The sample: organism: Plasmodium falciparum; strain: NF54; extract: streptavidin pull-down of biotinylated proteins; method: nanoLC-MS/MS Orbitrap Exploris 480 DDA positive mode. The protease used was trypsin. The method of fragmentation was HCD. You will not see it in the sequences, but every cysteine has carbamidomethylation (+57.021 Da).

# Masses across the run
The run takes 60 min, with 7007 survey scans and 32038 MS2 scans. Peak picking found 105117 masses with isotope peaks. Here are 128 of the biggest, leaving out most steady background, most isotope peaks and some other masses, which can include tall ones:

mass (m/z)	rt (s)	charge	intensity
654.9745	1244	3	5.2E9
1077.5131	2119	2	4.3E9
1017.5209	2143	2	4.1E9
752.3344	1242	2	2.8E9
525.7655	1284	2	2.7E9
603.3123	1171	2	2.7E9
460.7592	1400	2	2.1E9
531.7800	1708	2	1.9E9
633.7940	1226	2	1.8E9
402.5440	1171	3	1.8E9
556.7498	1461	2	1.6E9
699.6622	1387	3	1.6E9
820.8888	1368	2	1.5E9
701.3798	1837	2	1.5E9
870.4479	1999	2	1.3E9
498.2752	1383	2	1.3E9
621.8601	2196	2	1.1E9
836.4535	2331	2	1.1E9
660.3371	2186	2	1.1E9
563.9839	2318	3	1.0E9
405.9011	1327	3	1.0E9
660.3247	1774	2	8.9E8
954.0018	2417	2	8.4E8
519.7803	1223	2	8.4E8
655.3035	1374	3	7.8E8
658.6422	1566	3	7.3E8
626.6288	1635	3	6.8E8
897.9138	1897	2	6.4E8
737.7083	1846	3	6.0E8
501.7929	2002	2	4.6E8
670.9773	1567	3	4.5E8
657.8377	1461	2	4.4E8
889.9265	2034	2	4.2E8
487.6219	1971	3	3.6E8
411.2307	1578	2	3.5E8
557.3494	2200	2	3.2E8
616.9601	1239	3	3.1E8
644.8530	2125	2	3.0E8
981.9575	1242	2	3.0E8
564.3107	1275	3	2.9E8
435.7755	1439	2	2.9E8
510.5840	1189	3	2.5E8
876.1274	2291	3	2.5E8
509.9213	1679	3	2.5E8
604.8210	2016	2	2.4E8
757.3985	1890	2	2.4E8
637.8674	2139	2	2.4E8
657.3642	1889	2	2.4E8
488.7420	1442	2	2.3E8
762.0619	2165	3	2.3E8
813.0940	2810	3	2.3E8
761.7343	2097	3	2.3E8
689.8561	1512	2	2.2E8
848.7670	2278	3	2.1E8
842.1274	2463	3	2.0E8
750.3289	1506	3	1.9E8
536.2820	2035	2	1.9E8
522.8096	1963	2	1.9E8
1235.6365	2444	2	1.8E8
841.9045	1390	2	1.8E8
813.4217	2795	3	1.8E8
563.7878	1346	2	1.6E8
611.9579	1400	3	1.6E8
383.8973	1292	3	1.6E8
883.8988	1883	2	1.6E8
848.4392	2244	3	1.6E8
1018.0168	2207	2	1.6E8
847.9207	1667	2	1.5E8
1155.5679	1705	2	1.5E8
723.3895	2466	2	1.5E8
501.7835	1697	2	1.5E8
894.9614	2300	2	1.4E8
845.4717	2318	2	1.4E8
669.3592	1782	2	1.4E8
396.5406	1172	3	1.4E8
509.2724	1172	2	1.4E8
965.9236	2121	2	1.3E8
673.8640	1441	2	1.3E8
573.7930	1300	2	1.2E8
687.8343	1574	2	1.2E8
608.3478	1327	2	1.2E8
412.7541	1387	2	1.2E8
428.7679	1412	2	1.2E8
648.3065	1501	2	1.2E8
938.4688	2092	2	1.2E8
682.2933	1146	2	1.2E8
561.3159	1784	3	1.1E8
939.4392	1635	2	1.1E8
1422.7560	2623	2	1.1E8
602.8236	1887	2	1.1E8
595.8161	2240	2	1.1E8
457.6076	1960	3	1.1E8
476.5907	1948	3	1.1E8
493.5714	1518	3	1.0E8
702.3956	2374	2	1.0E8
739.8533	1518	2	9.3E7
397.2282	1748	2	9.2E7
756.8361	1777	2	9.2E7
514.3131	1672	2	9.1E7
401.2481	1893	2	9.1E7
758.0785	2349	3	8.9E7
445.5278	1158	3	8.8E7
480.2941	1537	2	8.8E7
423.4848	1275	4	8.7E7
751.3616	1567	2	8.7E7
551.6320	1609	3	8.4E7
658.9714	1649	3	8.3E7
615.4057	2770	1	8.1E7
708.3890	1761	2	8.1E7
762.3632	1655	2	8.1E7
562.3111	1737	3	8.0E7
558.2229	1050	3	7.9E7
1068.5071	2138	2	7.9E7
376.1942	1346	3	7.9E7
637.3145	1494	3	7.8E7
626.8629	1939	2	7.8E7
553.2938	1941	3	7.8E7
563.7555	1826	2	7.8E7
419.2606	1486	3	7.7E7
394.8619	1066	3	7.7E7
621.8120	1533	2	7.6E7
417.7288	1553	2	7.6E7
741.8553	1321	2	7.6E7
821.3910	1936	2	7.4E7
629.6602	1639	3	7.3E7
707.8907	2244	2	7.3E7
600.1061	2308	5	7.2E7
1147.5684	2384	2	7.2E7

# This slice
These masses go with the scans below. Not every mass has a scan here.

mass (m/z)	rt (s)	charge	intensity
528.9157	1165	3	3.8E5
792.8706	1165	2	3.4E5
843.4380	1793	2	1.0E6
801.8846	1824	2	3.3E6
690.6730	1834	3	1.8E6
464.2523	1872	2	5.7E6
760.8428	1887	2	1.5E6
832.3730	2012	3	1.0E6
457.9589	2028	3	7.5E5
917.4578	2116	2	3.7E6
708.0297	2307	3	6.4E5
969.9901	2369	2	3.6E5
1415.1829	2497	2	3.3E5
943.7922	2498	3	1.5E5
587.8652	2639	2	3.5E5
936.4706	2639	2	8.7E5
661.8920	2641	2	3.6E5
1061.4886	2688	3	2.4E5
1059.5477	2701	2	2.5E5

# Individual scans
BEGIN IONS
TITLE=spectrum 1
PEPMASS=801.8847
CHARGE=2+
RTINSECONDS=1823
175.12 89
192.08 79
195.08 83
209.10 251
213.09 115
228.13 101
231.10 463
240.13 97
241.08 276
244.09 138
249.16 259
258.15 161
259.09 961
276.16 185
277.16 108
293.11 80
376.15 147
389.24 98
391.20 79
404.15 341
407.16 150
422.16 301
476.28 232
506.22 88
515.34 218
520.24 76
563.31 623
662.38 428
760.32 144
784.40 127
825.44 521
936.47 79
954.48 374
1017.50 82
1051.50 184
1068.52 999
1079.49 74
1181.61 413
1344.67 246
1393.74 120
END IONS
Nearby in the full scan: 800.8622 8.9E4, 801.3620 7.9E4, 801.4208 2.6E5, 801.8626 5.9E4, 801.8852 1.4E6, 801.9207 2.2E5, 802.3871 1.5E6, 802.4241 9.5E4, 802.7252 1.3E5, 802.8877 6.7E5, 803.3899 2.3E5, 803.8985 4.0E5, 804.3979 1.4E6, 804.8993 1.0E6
First choice: EEYLNEYVSSIEK
Match confidence: near certain, 99%
Runners-up: none found
Fragment matches: 276.16 y2 | 389.24 y3 | 476.28 y4 | 563.31 y5 | 662.38 y6 | 825.44 y7 | 954.48 y8 | 1068.52 y9 | 1181.61 y10 | 1344.67 y11 | 259.09 b2 | 422.16 b3 | 258.15 y2-H2O | 936.47 y8-H2O | 1051.50 y9-NH3 | 241.08 b2-H2O | 404.15 b3-H2O | 760.32 b6-H2O | 231.10 a2 | 228.13 int LN | 244.09 int NE | 249.16 int YL-CO | 277.16 int YL | 293.11 int EY | 391.20 int YLN | 407.16 int NEY | 520.24 int EYLN

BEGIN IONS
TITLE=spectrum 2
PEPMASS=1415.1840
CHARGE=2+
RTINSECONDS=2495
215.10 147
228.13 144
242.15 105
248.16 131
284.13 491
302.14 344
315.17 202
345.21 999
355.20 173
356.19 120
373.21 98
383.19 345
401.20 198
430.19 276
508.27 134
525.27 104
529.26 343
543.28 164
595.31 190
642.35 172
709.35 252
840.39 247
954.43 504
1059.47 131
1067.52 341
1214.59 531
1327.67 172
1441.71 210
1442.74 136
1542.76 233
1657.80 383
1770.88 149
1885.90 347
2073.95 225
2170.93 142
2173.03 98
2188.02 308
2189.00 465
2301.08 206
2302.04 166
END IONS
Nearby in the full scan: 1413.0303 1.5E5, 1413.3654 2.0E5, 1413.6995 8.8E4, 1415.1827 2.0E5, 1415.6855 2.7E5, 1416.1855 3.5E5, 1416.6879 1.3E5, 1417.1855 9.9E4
First choice: VDSVQINGMDIDTNIFLNMNSYPTK
Match confidence: near certain, 99%
Runners-up: none found
Fragment matches: 248.16 y2 | 345.21 y3 | 508.27 y4 | 595.31 y5 | 709.35 y6 | 840.39 y7 | 954.43 y8 | 1067.52 y9 | 1214.59 y10 | 1327.67 y11 | 1441.71 y12 | 1542.76 y13 | 1657.80 y14 | 1770.88 y15 | 1885.90 y16 | 2073.95 y18 | 2188.02 y19 | 2301.08 y20 | 215.10 b2 | 302.14 b3 | 401.20 b4 | 529.26 b5 | 642.35 b6 | 1059.47 b10 | 284.13 b3-H2O | 383.19 b4-H2O | 373.21 a4 | 228.13 int VQ | 242.15 int QI | 315.17 int SVQ | 356.19 int QIN | 430.19 int DSVQ

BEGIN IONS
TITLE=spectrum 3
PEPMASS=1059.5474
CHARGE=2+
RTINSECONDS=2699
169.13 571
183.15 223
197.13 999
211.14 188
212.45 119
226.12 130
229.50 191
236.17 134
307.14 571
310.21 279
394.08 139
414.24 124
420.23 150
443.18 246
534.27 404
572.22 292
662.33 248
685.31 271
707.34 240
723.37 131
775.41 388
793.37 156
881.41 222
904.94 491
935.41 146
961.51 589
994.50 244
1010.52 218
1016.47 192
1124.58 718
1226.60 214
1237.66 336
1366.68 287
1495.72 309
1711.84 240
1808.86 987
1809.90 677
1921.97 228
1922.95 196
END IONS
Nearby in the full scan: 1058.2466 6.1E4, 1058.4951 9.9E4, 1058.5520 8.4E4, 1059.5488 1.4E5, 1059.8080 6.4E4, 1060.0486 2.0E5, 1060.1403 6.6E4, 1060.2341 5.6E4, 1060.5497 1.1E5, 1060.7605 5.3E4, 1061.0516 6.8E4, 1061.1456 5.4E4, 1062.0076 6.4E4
First choice: VPLPSEEEIYSVLQNICK
Match confidence: near certain, 99%
Runners-up: none found
Fragment matches: 307.14 y2 | 420.23 y3 | 534.27 y4 | 662.33 y5 | 775.41 y6 | 961.51 y8 | 1124.58 y9 | 1237.66 y10 | 1366.68 y11 | 1495.72 y12 | 1711.84 y14 | 1808.86 y15 | 904.94 y15^2 | 1921.97 y16 | 197.13 b2 | 310.21 b3 | 881.41 b8 | 994.50 b9 | 1226.60 b11-H2O | 169.13 a2 | 183.15 int PL-CO | 211.14 int PL | 443.18 int PSEE | 572.22 int PSEEE | 685.31 int PSEEEI

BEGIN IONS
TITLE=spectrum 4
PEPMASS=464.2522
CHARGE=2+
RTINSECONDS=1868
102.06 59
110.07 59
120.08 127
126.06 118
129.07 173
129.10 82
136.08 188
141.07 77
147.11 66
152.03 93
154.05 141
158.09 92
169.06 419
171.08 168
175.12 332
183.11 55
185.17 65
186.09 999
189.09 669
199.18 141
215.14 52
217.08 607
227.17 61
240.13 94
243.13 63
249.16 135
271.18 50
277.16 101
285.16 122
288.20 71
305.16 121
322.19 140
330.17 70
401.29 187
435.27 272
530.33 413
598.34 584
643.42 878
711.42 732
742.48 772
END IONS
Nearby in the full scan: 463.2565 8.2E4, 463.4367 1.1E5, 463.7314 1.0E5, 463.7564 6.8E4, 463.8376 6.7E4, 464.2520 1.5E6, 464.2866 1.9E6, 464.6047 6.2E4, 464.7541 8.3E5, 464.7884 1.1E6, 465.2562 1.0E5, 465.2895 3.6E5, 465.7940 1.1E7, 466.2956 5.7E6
First choice: SELYLFR
Match confidence: near certain, 99%
Runners-up: none found
Fragment matches: 175.12 y1 | 322.19 y2 | 435.27 y3 | 598.34 y4 | 711.42 y5 | 217.08 b2 | 330.17 b3 | 158.09 y1-NH3 | 305.16 y2-NH3 | 189.09 a2 | 215.14 int EL-CO | 243.13 int EL | 249.16 int LY-CO | 277.16 int LY | 102.06 immonium E | 120.08 immonium F | 136.08 immonium Y
Likely interfering peptide: GQVLELLR, 2+, precursor 464.29. Ions: 186.09 b2 | 285.16 b3 | 288.20 y2 | 401.29 y3 | 530.33 y4 | 643.42 y5 | 742.48 y6

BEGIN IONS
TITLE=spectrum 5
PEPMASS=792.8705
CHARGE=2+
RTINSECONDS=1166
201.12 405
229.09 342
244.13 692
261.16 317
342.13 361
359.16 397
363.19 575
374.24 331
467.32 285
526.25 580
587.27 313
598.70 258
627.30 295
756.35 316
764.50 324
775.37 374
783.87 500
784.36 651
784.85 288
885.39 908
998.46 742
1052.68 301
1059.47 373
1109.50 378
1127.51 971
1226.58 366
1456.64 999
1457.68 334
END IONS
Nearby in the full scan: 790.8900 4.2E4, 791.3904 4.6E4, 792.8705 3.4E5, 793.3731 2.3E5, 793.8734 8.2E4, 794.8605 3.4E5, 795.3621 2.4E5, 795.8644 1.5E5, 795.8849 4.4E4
First choice: KDDVEIEETYSEK
Match confidence: near certain, 99%
Runners-up: none found
Fragment matches: 363.19 y3 | 526.25 y4 | 627.30 y5 | 756.35 y6 | 885.39 y7 | 998.46 y8 | 1127.51 y9 | 1226.58 y10 | 1456.64 y12 | 244.13 b2 | 359.16 b3 | 587.27 b5 | 1059.47 b9 | 1109.50 y9-H2O | 342.13 b3-NH3 | 783.87 p-H2O^2 | 784.36 p-NH3^2

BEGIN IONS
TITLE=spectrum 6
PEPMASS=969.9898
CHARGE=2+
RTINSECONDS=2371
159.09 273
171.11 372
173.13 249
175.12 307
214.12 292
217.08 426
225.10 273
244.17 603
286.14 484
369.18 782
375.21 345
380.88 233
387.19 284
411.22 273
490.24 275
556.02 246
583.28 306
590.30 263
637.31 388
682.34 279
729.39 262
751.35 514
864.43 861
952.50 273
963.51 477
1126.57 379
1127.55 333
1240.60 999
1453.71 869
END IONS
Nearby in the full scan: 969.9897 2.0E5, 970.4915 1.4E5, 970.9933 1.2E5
First choice: GLDTVNVNYVINFDMPK
Match confidence: near certain, 99%
Runners-up: none found
Fragment matches: 244.17 y2 | 375.21 y3 | 490.24 y4 | 637.31 y5 | 751.35 y6 | 864.43 y7 | 963.51 y8 | 1126.57 y9 | 1240.60 y10 | 1453.71 y12 | 171.11 b2 | 286.14 b3 | 387.19 b4 | 369.18 b4-H2O | 583.28 b6-NH3 | 682.34 b7-NH3 | 214.12 int VN | 217.08 int DT

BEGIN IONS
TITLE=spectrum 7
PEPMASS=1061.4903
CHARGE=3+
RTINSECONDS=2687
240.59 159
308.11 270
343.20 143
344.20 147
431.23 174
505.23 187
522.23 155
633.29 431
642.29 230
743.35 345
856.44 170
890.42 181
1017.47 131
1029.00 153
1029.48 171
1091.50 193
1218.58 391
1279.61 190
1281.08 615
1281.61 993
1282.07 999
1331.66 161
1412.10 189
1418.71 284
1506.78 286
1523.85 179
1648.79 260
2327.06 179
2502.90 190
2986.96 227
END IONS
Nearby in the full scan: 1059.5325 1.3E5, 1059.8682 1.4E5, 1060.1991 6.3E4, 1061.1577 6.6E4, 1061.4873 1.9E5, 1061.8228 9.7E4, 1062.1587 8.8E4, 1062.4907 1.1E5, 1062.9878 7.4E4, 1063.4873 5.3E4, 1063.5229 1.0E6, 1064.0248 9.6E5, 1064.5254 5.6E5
First choice: TIFCVPMFEGYGMTESLGASFITHSQDR isolated at M+1
Match confidence: very likely, 90%
Runners-up: none found
Fragment matches: 505.23 y4 | 642.29 y5 | 743.35 y6 | 856.44 y7 | 1218.58 y11 | 1331.66 y12 | 1418.71 y13 | 1648.79 y15 | 890.42 y16^2 | 1281.08 y23^2 | 522.23 b4 | 344.20 b3-H2O

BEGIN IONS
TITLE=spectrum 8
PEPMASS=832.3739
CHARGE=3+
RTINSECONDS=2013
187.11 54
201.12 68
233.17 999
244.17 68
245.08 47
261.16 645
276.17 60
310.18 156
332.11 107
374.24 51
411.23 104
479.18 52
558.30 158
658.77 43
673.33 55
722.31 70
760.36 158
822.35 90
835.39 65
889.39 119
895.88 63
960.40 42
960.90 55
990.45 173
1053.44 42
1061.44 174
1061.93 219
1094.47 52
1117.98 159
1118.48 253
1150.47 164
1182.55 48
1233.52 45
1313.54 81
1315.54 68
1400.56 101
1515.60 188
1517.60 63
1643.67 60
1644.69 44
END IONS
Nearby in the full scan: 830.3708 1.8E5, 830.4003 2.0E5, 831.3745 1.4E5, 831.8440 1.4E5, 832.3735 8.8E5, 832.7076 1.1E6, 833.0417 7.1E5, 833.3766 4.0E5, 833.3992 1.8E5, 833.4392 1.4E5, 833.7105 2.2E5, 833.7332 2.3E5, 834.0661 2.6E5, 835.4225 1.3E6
First choice: LFLSDEFKDSYCTESDFTYK
Match confidence: near certain, 99%
Runners-up: none found
Fragment matches: 310.18 y2 | 411.23 y3 | 558.30 y4 | 673.33 y5 | 760.36 y6 | 889.39 y7 | 990.45 y8 | 1150.47 y9 | 1313.54 y10 | 1400.56 y11 | 1515.60 y12 | 1643.67 y13 | 822.35 y13^2 | 895.88 y14^2 | 960.40 y15^2 | 1061.44 y17^2 | 1117.98 y18^2 | 261.16 b2 | 374.24 b3 | 1182.55 b10 | 960.90 b16-NH3^2 | 233.17 a2 | 201.12 int LS | 245.08 int DE | 276.17 int FK | 332.11 int SDE | 479.18 int SDEF | 1118.48 y18^2 isotope

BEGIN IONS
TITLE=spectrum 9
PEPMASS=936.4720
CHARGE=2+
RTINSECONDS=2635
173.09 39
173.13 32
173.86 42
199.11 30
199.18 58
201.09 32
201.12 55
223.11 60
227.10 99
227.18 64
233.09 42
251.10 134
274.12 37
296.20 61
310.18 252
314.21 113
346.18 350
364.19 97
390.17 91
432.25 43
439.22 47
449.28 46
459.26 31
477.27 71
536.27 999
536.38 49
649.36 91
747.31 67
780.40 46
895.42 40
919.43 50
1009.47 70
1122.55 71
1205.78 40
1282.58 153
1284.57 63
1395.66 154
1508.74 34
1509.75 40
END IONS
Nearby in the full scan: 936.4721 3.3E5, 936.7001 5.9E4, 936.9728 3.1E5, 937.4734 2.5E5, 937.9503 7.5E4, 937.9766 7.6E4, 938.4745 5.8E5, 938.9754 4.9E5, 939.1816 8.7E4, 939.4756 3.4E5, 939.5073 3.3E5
First choice: YSILLCLNDMIPEYK
Match confidence: near certain, 99%
Runners-up: none found
Fragment matches: 310.18 y2 | 439.22 y3 | 536.27 y4 | 649.36 y5 | 780.40 y6 | 895.42 y7 | 1009.47 y8 | 1122.55 y9 | 1282.58 y10 | 1395.66 y11 | 1508.74 y12 | 251.10 b2 | 364.19 b3 | 477.27 b4 | 233.09 b2-H2O | 346.18 b3-H2O | 459.26 b4-H2O | 223.11 a2 | 449.28 a4 | 173.13 int SI-CO | 199.11 int PE-CO | 199.18 int IL-CO | 201.12 int SI | 227.10 int PE | 227.18 int IL | 274.12 int LC | 296.20 int SIL-H2O | 314.21 int SIL | 390.17 int PEY | 1509.75 y12 isotope

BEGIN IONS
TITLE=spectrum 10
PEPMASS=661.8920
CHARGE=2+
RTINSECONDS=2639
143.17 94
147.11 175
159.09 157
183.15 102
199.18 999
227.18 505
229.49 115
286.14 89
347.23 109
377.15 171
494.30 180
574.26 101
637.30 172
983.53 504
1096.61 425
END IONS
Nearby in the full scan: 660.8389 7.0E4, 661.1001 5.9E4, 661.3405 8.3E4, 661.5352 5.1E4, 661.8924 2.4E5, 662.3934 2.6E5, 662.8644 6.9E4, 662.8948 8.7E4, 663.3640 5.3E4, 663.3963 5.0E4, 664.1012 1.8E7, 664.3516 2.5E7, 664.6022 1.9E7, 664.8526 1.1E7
First choice: ILINDFLFLSK
Match confidence: very likely, 95%
Runners-up: none found
Fragment matches: 147.11 y1 | 347.23 y3 | 494.30 y4 | 983.53 y8 | 1096.61 y9 | 227.18 b2 | 199.18 a2 | 377.15 int NDF

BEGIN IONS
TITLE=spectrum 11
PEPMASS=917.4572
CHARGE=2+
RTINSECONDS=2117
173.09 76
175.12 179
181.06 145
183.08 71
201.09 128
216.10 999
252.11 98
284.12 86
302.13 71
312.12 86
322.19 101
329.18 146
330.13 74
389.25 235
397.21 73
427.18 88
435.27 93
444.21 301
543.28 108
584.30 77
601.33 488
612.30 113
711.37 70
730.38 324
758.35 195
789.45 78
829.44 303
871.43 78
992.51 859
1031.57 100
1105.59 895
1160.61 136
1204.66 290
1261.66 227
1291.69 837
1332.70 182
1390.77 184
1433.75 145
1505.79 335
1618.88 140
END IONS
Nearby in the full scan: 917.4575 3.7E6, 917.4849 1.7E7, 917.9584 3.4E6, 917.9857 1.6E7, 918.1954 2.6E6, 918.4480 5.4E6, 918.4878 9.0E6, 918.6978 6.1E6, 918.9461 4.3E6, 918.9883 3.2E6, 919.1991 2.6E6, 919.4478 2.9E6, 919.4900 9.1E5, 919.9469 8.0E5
First choice: EAEATATEELK[Biotin]IFR
Match confidence: very likely, 90%
Runners-up: none found
Fragment matches: 175.12 y1 | 322.19 y2 | 435.27 y3 | 789.45 y4 | 1031.57 y6 | 1160.61 y7 | 1261.66 y8 | 1332.70 y9 | 1433.75 y10 | 201.09 b2 | 330.13 b3 | 183.08 b2-H2O | 312.12 b3-H2O | 173.09 a2 | 302.13 a3

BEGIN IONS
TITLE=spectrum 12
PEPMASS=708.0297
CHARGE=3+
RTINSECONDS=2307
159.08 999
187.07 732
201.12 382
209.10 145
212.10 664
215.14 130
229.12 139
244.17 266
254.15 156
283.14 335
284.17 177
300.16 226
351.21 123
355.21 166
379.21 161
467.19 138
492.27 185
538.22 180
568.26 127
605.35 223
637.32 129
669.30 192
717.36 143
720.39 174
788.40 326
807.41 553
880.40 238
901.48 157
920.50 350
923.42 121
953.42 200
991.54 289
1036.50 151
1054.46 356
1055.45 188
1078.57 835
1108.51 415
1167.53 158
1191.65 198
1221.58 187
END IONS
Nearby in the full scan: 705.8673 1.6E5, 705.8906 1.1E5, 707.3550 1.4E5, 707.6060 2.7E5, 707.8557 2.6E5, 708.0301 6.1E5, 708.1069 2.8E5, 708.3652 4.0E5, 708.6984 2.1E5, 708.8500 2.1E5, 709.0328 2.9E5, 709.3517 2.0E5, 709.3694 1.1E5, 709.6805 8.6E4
First choice: DIAMHPNTIDILAECIAPK
Match confidence: near certain, 99%
Runners-up: none found
Fragment matches: 244.17 y2 | 717.36 y6 | 788.40 y7 | 901.48 y8 | 229.12 b2 | 300.16 b3 | 568.26 b5 | 880.40 b8 | 1108.51 b10 | 1221.58 b11 | 720.39 y13-H2O^2 | 201.12 a2

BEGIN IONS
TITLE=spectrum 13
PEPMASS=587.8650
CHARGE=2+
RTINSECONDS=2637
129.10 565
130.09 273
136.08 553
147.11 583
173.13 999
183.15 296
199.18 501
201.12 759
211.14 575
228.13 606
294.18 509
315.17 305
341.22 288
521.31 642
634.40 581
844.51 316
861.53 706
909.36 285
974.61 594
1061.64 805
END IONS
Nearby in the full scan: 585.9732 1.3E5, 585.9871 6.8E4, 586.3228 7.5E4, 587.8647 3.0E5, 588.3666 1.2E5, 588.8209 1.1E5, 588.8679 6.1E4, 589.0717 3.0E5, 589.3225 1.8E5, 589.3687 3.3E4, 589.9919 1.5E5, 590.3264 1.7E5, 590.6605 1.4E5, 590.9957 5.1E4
First choice: ISLNLINIFK
Match confidence: near certain, 99%
Runners-up: none found
Fragment matches: 147.11 y1 | 294.18 y2 | 521.31 y4 | 634.40 y5 | 861.53 y7 | 974.61 y8 | 1061.64 y9 | 201.12 b2 | 129.10 y1-H2O | 130.09 y1-NH3 | 173.13 a2 | 228.13 int LN | 315.17 int SLN | 341.22 int LNL

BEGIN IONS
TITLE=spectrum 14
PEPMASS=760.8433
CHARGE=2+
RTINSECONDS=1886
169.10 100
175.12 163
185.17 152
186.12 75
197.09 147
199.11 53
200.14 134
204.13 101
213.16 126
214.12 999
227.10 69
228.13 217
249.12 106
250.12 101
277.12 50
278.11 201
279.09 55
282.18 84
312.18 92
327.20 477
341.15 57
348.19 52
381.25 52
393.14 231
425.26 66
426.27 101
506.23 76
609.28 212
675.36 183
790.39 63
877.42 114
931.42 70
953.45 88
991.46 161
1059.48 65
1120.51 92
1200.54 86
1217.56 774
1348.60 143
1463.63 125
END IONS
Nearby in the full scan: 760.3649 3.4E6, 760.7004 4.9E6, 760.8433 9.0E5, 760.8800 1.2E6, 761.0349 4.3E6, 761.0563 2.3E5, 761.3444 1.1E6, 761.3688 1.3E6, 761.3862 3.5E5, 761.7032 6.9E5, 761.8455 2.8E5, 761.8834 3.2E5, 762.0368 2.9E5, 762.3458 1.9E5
First choice: EFYQCDFDIVGK
Match confidence: very likely, 90%
Runners-up: none found
Fragment matches: 204.13 y2 | 953.45 y8 | 277.12 b2 | 186.12 y2-H2O | 249.12 a2
Likely interfering peptide: VNIVINYDMPENSDSYLHR, 3+, precursor 760.37. Ions: 175.12 y1 | 214.12 b2 | 312.18 y2 | 327.20 b3 | 425.26 y3 | 426.27 b4 | 790.39 y6 | 877.42 y7 | 991.46 y8 | 1120.51 y9 | 1217.56 y10 | 1348.60 y11 | 1463.63 y12

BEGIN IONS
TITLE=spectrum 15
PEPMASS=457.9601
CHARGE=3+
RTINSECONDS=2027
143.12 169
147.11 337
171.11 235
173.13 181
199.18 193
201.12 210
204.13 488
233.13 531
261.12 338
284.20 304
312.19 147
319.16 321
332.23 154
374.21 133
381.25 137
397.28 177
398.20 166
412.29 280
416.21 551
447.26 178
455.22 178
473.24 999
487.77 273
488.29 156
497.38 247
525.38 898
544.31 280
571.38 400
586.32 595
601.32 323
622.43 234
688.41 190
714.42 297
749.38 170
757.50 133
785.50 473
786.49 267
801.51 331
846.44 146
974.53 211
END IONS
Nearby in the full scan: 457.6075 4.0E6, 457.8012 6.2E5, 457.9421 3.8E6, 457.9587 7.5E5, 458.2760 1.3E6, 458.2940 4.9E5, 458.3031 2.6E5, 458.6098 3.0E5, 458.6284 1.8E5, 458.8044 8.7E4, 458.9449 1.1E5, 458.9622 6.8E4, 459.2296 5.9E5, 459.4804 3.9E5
First choice: VYKPSLLPTILK
Match confidence: very likely, 90%
Runners-up: none found
Fragment matches: 147.11 y1 | 571.38 y5 | 488.29 b4 | 688.41 b6 | 374.21 b3-NH3
Likely interfering peptide: KLGILPYLGPDGK, 3+, precursor 457.61. Ions: 204.13 y2 | 319.16 y3 | 412.29 b4 | 416.21 y4 | 473.24 y5 | 525.38 b5 | 586.32 y6 | 622.43 b6 | 749.38 y7 | 785.50 b7

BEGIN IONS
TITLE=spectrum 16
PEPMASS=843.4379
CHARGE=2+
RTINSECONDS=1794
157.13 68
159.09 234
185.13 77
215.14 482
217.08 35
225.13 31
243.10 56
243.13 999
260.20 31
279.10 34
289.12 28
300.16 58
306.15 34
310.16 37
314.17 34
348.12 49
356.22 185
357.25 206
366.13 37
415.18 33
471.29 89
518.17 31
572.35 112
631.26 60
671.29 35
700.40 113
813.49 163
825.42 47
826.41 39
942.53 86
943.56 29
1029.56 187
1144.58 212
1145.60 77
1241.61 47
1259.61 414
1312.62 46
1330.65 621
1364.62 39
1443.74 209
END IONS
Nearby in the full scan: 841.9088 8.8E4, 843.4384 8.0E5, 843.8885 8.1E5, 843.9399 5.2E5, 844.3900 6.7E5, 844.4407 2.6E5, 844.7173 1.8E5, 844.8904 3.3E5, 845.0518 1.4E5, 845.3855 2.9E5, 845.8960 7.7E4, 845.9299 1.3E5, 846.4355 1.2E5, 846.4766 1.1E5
First choice: LEIADDSELQTNPLK
Match confidence: near certain, 99%
Runners-up: none found
Fragment matches: 260.20 y2 | 357.25 y3 | 471.29 y4 | 572.35 y5 | 700.40 y6 | 813.49 y7 | 942.53 y8 | 1029.56 y9 | 1144.58 y10 | 1259.61 y11 | 1330.65 y12 | 1443.74 y13 | 243.13 b2 | 356.22 b3 | 1241.61 y11-H2O | 1312.62 y12-H2O | 225.13 b2-H2O | 215.14 a2 | 157.13 int IA-CO | 185.13 int IA | 217.08 int SE | 300.16 int IAD | 314.17 int EIA | 415.18 int IADD

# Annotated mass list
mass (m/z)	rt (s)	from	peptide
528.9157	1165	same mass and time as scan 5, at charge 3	KDDVEIEETYSEK
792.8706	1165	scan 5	KDDVEIEETYSEK
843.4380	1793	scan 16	LEIADDSELQTNPLK
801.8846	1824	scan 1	EEYLNEYVSSIEK
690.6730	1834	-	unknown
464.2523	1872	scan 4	SELYLFR
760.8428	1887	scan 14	EFYQCDFDIVGK
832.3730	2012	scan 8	LFLSDEFKDSYCTESDFTYK
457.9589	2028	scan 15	VYKPSLLPTILK
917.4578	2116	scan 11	EAEATATEELK[Biotin]IFR
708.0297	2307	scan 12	DIAMHPNTIDILAECIAPK
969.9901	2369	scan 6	GLDTVNVNYVINFDMPK
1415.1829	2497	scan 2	VDSVQINGMDIDTNIFLNMNSYPTK
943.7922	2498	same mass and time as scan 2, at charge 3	VDSVQINGMDIDTNIFLNMNSYPTK
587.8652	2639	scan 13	ISLNLINIFK
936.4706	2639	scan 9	YSILLCLNDMIPEYK
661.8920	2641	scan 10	ILINDFLFLSK
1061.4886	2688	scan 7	TIFCVPMFEGYGMTESLGASFITHSQDR isolated at M+1
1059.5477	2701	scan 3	VPLPSEEEIYSVLQNICK